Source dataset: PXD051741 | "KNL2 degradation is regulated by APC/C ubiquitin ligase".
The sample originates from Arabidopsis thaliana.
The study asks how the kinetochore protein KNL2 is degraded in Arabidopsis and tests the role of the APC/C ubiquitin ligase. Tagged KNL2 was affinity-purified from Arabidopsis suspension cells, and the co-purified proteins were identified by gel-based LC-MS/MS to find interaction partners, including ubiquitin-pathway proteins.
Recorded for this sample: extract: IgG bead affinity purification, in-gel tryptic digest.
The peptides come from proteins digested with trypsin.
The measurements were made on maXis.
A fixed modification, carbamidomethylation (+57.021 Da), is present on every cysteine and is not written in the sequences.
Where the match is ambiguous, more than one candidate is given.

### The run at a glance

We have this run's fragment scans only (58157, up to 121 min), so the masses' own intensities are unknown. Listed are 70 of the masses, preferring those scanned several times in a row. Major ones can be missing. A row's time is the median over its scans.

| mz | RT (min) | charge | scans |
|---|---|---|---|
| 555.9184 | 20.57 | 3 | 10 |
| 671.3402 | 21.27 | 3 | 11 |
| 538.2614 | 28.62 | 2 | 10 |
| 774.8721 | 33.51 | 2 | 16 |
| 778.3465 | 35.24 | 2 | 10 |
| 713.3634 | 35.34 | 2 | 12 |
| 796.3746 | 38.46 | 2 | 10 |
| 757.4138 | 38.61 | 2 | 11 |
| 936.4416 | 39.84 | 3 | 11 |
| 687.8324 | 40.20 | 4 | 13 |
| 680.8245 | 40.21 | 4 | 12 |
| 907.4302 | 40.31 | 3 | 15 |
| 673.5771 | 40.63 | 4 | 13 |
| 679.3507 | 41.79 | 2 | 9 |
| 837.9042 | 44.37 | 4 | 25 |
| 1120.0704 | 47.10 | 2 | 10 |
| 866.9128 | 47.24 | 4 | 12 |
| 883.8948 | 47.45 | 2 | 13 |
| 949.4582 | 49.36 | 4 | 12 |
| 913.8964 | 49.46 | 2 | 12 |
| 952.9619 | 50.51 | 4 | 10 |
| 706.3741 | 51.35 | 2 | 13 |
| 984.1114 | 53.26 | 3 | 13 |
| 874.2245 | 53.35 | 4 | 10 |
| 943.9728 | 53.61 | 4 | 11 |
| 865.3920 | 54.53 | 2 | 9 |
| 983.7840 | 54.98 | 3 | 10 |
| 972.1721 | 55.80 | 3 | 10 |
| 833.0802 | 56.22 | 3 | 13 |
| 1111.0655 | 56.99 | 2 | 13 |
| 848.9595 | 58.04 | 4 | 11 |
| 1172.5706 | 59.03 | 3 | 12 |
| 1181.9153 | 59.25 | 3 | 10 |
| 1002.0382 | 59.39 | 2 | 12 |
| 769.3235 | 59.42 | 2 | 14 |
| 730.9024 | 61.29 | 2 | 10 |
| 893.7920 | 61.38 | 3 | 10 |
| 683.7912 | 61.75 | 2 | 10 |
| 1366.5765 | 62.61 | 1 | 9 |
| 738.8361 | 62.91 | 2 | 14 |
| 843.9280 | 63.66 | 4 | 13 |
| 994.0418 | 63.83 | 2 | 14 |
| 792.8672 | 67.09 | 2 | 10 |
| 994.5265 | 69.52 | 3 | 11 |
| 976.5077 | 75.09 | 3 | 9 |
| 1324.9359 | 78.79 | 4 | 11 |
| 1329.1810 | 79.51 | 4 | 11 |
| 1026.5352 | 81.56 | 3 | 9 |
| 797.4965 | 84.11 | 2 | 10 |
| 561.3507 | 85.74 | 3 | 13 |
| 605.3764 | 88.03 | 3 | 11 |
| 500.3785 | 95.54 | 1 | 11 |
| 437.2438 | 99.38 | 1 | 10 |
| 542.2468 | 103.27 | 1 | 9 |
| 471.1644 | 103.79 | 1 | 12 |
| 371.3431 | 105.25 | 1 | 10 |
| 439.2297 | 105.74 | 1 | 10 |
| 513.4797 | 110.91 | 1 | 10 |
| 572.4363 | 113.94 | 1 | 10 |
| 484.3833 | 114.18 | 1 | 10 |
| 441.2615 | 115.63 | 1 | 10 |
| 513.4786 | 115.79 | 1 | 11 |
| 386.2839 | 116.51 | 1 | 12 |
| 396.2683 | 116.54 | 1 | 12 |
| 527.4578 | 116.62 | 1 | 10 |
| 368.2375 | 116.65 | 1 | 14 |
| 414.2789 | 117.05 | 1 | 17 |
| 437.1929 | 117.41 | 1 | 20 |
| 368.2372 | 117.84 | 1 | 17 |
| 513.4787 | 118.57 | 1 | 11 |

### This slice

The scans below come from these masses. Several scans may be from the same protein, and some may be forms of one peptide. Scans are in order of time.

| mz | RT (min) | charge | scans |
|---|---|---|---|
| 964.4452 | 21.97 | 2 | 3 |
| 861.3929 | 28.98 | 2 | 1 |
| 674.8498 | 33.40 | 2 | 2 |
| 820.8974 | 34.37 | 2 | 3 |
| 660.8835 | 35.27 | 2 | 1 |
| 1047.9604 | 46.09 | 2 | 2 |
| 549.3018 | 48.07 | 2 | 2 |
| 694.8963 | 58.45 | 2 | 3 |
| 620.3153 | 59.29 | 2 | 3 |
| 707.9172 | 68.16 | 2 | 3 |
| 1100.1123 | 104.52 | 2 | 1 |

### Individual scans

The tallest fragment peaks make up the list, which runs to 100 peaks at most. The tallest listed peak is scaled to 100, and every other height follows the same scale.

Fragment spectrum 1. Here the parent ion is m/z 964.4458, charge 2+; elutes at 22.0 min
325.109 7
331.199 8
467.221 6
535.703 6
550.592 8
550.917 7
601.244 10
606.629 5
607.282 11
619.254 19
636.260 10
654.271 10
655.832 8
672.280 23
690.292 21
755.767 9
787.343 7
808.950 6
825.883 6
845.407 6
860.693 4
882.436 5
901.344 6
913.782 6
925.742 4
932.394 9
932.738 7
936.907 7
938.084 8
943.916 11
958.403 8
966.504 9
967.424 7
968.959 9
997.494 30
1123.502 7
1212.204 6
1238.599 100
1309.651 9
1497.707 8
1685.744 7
Peak assignments: 331.199 = y3 +SPK | 997.494 = y10 | 1238.599 = y13 +PGS | 1497.707 = y16 +STA | 619.254 = b6 | 690.292 = b7 +A | 787.343 = b8 +P | 882.436 = y9-H2O | 601.244 = b6-H2O | 672.280 = b7-H2O
Match: EATESTAPGSPTGQGPESPK
How sure: good, 90%
Runners-up: none close
Protein: Uncharacterized protein T21H19_130 (T21H19_130, Q9LF07)

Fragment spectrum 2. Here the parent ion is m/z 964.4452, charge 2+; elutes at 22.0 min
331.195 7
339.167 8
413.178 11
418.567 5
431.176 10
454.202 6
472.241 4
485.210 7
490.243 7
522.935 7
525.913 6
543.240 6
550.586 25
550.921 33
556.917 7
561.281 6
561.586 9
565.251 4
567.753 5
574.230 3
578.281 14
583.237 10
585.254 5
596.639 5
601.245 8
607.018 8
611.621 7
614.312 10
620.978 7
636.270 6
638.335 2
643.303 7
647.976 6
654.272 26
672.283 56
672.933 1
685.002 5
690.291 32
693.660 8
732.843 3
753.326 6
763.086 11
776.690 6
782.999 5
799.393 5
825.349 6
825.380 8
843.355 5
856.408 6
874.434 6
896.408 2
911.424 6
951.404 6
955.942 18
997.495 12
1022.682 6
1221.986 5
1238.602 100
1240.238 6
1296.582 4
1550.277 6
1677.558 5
The same precursor as scan 1 and at about the same time. Shared peaks include that scan's b7, y3, y10 and y13.
Peak assignments: 331.195 = y3 +SPK | 614.312 = y6 +GPE | 799.393 = y8 +GQ | 997.495 = y10 +PT | 1238.602 = y13 +PGS | 431.176 = b4 | 690.291 = b7 +STA | 490.243 = y10-H2O++ | 601.245 = b6-H2O | 672.283 = b7-H2O | 339.167 = PGSP internal
Match: EATESTAPGSPTGQGPESPK
How sure: good, 90%
Runners-up: none close
Protein: Uncharacterized protein T21H19_130 (T21H19_130, Q9LF07)

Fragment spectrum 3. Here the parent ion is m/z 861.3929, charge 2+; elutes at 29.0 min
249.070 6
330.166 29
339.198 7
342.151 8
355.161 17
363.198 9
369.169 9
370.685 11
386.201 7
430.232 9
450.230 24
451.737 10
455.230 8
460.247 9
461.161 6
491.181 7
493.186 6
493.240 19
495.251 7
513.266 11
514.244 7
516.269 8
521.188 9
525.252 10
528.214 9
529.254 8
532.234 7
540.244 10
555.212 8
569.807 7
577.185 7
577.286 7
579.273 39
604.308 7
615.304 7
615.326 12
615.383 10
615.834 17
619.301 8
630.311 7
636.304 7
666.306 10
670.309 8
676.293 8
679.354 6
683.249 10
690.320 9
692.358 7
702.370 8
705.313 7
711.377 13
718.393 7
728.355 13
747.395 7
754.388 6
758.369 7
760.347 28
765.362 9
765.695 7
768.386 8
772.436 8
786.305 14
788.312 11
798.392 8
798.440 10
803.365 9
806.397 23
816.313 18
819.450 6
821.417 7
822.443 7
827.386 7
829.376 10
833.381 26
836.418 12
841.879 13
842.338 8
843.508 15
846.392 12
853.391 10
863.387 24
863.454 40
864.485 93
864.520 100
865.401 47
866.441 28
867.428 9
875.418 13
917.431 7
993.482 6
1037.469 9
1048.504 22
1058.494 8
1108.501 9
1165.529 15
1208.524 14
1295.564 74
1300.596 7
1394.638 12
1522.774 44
Peak assignments: 460.247 = y4 | 833.381 = y7 +PEM[Oxidation] | 1037.469 = y9 +GF | 1108.501 = y10 +A | 1165.529 = y11 +G | 760.347 = y14++ +PEQ
Match: TTPEQGAGFPEM[Oxidation]TPSR
How sure: good, 90%
Runners-up: none close
Protein: ARF guanine-nucleotide exchange factor GNOM (GN, Q42510)

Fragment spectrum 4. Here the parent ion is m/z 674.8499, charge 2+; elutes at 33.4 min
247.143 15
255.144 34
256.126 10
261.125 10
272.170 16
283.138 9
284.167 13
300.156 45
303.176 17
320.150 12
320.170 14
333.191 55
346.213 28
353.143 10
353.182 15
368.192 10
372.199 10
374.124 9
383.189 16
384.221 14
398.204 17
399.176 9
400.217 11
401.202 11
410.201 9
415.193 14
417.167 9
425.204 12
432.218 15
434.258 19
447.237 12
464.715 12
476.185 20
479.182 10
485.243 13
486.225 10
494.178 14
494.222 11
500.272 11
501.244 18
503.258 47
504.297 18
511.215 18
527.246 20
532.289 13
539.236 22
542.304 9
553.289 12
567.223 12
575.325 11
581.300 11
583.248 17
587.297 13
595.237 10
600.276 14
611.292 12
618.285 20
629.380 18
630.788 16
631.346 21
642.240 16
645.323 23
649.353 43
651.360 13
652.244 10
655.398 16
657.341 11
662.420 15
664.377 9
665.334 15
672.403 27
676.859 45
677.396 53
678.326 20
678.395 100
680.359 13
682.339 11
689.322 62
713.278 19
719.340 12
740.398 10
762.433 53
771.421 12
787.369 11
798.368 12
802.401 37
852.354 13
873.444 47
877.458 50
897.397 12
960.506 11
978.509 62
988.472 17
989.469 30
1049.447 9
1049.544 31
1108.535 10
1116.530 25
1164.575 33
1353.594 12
Peak assignments: 434.258 = y4 | 649.353 = y6 +SQ | 762.433 = y7 +L | 877.458 = y8 +D | 978.509 = y9 +T | 1049.544 = y10 +A | 1164.575 = y11 +D | 300.156 = b3 +ALD | 787.369 = b8 | 631.346 = y6-H2O | 960.506 = y9-H2O | 353.182 = b4-H2O | 682.339 = b7-H2O | 401.202 = LDAT internal
Match: ALDATDLSQTSVK
How sure: firm, 99%
Runners-up: none close
Protein: Uncharacterized protein T21H19_130 (T21H19_130, Q9LF07)

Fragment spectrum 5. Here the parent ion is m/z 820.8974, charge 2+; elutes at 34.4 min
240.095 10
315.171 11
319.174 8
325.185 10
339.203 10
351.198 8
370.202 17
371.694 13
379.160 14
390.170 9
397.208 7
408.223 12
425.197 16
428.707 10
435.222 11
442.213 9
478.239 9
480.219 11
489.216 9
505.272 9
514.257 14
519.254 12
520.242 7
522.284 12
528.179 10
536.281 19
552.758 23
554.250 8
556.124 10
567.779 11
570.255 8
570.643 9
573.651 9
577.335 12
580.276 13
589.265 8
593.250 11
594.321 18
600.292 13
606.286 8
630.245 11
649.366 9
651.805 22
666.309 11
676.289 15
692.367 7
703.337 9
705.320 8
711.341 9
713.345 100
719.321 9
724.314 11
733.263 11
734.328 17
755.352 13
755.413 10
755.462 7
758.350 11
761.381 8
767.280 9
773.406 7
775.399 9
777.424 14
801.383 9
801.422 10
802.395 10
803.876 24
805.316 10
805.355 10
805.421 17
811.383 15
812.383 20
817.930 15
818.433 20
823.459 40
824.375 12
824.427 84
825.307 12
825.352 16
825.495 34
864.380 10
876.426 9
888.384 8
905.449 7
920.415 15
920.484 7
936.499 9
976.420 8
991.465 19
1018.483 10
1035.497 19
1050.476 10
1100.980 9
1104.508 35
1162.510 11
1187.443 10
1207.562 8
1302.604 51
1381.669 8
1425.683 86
Peak assignments: 408.223 = y3 +FNK | 536.281 = y5 +GA | 649.366 = y6 +I | 777.424 = y7 +Q | 606.286 = b5 | 864.380 = b7 +EE | 519.254 = y5-NH3 | 1018.483 = y9-NH3 | 589.265 = b5-NH3 | 812.383 = parent-NH3++
Match: SKENFEEQIGAFNK
How sure: good, 90%
Runners-up: none close
Protein: Uncharacterized protein T21H19_130 (T21H19_130, Q9LF07)

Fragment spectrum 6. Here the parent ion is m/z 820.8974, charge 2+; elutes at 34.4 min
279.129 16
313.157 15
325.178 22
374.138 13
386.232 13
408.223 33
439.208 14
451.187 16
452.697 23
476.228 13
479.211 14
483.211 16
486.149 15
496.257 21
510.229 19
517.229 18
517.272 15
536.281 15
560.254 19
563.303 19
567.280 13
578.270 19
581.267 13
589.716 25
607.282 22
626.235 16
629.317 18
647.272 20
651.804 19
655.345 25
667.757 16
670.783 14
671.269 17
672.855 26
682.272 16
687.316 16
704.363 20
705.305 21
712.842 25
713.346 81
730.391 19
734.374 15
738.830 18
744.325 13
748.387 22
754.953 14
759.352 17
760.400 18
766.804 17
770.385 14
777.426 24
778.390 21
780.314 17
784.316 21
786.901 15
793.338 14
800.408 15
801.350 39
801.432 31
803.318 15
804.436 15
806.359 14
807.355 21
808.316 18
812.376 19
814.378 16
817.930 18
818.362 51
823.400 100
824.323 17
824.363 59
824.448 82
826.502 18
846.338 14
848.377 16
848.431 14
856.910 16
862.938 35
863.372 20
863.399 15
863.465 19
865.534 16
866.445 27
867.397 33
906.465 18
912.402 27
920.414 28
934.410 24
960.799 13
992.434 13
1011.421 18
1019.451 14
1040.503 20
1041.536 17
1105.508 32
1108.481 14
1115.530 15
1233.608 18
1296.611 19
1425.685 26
Same precursor as scan 5 and at about the same time. The peaks in common include scan 5's y3, y5 and y7.
Peak assignments: 408.223 = y3 +FNK | 536.281 = y5 +GA | 777.426 = y7 +QI | 906.465 = y8 +E | 1296.611 = y11 +NFE | 1425.685 = y12 +E | 713.346 = y12++ | 992.434 = b8 | 1105.508 = b9 +I | 760.400 = y7-NH3 | 738.830 = b13-H2O++ | 812.376 = parent-NH3++
Match: SKENFEEQIGAFNK
How sure: good, 90%
Runners-up: none close
Protein: Uncharacterized protein T21H19_130 (T21H19_130, Q9LF07)

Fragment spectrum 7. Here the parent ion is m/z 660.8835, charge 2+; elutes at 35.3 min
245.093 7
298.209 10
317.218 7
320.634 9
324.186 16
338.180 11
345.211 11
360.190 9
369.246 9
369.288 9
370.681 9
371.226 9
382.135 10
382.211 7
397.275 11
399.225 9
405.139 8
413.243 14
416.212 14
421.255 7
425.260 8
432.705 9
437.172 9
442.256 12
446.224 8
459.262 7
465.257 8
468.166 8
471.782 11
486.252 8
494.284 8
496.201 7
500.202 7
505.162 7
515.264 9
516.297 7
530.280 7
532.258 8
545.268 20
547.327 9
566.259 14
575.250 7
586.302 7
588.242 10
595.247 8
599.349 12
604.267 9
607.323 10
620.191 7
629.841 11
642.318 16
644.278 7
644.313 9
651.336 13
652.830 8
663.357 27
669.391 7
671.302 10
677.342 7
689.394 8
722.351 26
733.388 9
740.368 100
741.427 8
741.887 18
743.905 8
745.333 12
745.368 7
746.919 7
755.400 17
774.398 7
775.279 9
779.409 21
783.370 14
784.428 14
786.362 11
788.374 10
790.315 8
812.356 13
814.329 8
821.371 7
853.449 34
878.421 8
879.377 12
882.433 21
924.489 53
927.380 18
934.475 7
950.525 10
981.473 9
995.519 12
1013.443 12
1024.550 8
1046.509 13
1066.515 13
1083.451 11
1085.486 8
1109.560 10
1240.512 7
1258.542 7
Peak assignments: 740.368 = y6 | 370.681 = y6++ | 853.449 = y7 +I | 924.489 = y8 +A | 298.209 = b3 +ALL | 397.275 = b4 +V | 722.351 = y6-H2O
Match: ALLVAIPHTTER
How sure: good, 90%
Runners-up: none close
Protein: Uncharacterized protein T21H19_130 (T21H19_130, Q9LF07)

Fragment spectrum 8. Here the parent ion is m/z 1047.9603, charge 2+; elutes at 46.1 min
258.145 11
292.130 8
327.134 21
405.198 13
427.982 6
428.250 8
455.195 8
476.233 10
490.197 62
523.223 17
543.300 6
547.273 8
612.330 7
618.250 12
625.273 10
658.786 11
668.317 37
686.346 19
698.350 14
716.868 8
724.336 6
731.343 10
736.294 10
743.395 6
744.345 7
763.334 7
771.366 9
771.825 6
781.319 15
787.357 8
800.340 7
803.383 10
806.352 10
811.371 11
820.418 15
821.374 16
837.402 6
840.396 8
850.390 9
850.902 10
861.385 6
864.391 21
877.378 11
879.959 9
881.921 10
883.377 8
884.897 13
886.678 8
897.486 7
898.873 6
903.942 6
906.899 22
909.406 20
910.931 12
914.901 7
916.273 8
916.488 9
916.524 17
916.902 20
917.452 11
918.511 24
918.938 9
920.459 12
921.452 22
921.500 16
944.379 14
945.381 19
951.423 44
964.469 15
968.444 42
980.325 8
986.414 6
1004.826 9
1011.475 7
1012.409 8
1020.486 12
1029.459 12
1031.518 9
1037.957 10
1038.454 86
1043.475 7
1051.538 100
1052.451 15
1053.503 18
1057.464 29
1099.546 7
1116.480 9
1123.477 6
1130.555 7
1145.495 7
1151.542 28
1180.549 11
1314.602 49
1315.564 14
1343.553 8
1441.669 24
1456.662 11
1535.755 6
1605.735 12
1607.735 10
Peak assignments: 405.198 = y3 +EEK | 476.233 = y4 +A | 547.273 = y5 +A | 864.391 = y8 +TSE | 951.423 = y9 +S | 1038.454 = y10 +S | 1151.542 = y11 +L | 1314.602 = y12 +Y | 1605.735 = y14 +YQ | 884.897 = y15++ +Y | 327.134 = b2 +YY | 490.197 = b3 +Y | 781.319 = b5 +YQ | 944.379 = b6 +Y | 1057.464 = b7 +L | 258.145 = y2-H2O | 455.195 = YYQ internal | 618.250 = YYYQ internal
Match: YYYYQYLSSTSEAAEEK
How sure: firm, 99%
Runners-up: none close
Protein: Uncharacterized protein T21H19_130 (T21H19_130, Q9LF07)

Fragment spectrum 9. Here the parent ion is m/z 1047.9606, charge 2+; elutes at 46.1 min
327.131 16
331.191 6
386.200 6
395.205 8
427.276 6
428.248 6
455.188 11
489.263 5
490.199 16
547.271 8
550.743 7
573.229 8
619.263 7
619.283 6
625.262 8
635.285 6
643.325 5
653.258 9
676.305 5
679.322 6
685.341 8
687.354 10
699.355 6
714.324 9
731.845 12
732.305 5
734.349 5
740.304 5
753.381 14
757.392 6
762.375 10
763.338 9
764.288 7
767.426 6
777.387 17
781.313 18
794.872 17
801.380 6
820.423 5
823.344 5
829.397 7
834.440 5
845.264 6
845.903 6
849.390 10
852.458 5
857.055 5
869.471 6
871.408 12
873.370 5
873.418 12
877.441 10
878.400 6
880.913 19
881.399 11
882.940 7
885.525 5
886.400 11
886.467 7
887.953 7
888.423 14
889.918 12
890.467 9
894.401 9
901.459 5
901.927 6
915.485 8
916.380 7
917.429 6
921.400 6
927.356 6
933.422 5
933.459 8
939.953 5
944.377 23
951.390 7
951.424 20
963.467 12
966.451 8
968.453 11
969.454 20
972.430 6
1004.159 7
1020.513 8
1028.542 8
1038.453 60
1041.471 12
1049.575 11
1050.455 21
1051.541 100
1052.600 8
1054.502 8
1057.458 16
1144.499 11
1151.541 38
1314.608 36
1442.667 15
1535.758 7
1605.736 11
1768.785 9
Same precursor as scan 8 and at about the same time. Recurring here: that scan's b6, b7, y5, y9, y10, y11, y12 and y14.
Peak assignments: 547.271 = y5 | 676.305 = y6 +E | 763.338 = y7 +S | 951.424 = y9 +ST | 1038.453 = y10 +S | 1151.541 = y11 +L | 1314.608 = y12 +Y | 1442.667 = y13 +Q | 1605.736 = y14 +Y | 1768.785 = y15 +Y | 327.131 = b2 +YY | 490.199 = b3 +Y | 653.258 = b4 +Y | 781.313 = b5 +Q | 944.377 = b6 +Y | 1057.458 = b7 +L | 1144.499 = b8 +S | 933.422 = y9-H2O | 764.288 = b5-NH3 | 927.356 = b6-NH3 | 625.262 = a4 | 916.380 = a6 | 455.188 = YYQ internal
Match: YYYYQYLSSTSEAAEEK
How sure: firm, 99%
Runners-up: none close
Protein: Uncharacterized protein T21H19_130 (T21H19_130, Q9LF07)

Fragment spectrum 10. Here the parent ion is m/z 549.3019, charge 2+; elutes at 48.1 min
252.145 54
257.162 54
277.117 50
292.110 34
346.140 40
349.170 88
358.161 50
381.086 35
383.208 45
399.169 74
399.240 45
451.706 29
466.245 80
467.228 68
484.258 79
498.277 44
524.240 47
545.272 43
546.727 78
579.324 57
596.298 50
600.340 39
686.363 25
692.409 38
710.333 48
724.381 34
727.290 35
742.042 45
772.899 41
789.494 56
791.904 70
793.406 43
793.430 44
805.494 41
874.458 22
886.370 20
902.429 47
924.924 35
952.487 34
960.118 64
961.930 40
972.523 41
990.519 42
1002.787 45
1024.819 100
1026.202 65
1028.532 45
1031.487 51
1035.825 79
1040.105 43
Peak assignments: 466.245 = y4 | 579.324 = y5 +L | 692.409 = y6 +L | 805.494 = y7 +L
Match: EYLLLAGYR
How sure: good, 90%
Runners-up: none close
Protein: Uncharacterized protein T21H19_130 (T21H19_130, Q9LF07)

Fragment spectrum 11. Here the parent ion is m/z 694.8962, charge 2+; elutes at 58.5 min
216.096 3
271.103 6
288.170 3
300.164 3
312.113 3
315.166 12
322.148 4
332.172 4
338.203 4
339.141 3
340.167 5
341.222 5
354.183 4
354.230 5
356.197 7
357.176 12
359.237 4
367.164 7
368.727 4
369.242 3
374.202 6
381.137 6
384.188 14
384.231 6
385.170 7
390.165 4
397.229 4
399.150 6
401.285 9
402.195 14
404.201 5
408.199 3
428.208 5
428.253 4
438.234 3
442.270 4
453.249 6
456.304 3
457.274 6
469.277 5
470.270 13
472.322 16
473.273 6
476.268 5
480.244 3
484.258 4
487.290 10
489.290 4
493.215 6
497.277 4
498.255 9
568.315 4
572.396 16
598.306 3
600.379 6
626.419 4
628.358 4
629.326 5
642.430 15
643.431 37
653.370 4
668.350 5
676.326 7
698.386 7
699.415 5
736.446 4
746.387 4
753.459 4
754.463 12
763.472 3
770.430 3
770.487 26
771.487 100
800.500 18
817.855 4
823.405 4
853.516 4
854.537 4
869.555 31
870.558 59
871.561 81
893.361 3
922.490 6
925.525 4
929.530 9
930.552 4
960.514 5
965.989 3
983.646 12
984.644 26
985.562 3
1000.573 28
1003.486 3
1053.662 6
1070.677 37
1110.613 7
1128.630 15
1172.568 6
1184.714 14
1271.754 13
Peak assignments: 359.237 = y3 +LAR | 487.290 = y4 +Q | 600.379 = y5 +L | 800.500 = y7 +SL | 929.530 = y8 +E | 1000.573 = y9 +A | 1128.630 = y10 +Q | 676.326 = b6 | 470.270 = y4-NH3 | 1110.613 = y10-H2O
Match: FLQAESLLQLAR
How sure: good, 90%
Runners-up: none close
Protein: ARF guanine-nucleotide exchange factor GNOM (GN, Q42510)

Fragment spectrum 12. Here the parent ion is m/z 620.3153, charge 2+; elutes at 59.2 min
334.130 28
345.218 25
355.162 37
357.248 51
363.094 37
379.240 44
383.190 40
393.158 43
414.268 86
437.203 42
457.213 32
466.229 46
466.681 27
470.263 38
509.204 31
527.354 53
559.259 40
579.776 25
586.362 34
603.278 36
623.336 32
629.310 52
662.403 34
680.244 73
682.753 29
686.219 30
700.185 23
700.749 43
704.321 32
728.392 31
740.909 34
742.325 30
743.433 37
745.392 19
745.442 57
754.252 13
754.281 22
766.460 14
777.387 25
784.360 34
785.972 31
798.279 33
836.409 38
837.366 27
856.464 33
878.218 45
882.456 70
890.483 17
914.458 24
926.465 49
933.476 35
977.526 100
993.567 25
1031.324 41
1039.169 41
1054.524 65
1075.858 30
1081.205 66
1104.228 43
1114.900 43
Peak assignments: 357.248 = y3 +PLK | 414.268 = y4 +G | 527.354 = y5 +I | 743.433 = y7 +TD | 890.483 = y8 +F | 977.526 = y9 +S
Match: DFSFTDIGPLK
How sure: good, 90%
Runners-up: none close
Protein: Uncharacterized protein T21H19_130 (T21H19_130, Q9LF07)

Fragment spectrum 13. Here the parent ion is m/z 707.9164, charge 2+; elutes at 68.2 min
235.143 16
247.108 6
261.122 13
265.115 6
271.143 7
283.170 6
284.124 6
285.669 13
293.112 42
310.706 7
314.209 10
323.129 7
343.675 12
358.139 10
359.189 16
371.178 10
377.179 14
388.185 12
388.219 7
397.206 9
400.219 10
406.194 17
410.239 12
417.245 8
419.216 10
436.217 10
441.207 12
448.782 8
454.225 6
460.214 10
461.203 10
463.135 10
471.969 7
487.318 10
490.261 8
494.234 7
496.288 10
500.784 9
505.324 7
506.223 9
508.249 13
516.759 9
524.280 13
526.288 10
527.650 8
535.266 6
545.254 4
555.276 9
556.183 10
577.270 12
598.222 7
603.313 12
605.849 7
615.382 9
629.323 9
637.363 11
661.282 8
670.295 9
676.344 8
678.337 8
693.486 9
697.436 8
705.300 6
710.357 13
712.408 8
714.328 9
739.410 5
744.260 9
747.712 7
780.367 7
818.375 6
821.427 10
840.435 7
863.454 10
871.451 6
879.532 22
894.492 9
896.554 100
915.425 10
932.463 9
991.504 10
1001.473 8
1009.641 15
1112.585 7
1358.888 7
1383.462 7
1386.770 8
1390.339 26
Peak assignments: 487.318 = y4 | 615.382 = y5 +Q | 896.554 = y8 +PAI | 448.782 = y8++ | 1009.641 = y9 +L | 505.324 = y9++ | 293.112 = b2 +EY | 406.194 = b3 +L | 879.532 = y8-NH3 | 388.185 = b3-H2O | 265.115 = a2 | 410.239 = PAIQ internal | 524.280 = PAIQN internal | 637.363 = PAIQNL internal
Match: EYLLPAIQNLLK
How sure: good, 90%
Runners-up: none close
Protein: Uncharacterized protein T21H19_130 (T21H19_130, Q9LF07)

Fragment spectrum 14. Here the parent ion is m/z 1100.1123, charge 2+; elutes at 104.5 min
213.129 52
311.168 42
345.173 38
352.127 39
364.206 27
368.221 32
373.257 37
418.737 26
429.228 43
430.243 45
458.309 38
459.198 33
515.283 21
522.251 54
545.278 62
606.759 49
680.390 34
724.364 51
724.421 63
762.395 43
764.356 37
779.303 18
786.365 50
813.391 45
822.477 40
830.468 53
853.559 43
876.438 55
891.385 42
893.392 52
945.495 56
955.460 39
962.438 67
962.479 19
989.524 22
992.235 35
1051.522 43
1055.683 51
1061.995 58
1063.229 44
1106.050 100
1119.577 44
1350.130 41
Peak assignments: 373.257 = y3 +VVR | 876.438 = y8 | 989.524 = y9 +I | 429.228 = b4 | 724.421 = b7-H2O
Match: DSLILSIVQQLIEDSATVVR
How sure: tentative, 60%
Runners-up: anything else - tentative, 40%
Protein: Uncharacterized protein T21H19_130 (T21H19_130, Q9LF07), if the peptide is right

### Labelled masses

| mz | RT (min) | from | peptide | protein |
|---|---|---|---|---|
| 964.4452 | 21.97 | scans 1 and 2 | EATESTAPGSPTGQGPESPK | Uncharacterized protein T21H19_130 (Q9LF07) |
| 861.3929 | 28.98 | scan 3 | TTPEQGAGFPEM[Oxidation]TPSR | GN |
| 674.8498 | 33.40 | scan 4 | ALDATDLSQTSVK | Uncharacterized protein T21H19_130 (Q9LF07) |
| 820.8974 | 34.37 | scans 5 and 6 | SKENFEEQIGAFNK | Uncharacterized protein T21H19_130 (Q9LF07) |
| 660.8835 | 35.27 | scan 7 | ALLVAIPHTTER | Uncharacterized protein T21H19_130 (Q9LF07) |
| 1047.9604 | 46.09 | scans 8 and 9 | YYYYQYLSSTSEAAEEK | Uncharacterized protein T21H19_130 (Q9LF07) |
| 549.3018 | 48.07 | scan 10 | EYLLLAGYR | Uncharacterized protein T21H19_130 (Q9LF07) |
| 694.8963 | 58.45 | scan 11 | FLQAESLLQLAR | GN |
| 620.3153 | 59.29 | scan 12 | DFSFTDIGPLK | Uncharacterized protein T21H19_130 (Q9LF07) |
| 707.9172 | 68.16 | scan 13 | EYLLPAIQNLLK | Uncharacterized protein T21H19_130 (Q9LF07) |
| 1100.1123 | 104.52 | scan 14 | DSLILSIVQQLIEDSATVVR (uncertain) | Uncharacterized protein T21H19_130 (Q9LF07), if the peptide is right |

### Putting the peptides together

- Scans 1, 2, 4, 5, 6, 7, 8, 9, 10, 12 and 13: 8 peptides of Uncharacterized protein T21H19_130 (T21H19_130, Q9LF07). These scans cover residues 137-147, 160-168, 199-215, 242-255, 1003-1014, 1052-1076 and 1132-1151 of its 1189 residues. Scan 14 may belong here too.
- Scans 3 and 11: 2 peptides of ARF guanine-nucleotide exchange factor GNOM (GN, Q42510). These scans cover residues 747-762 and 1000-1011 of its 1451 residues.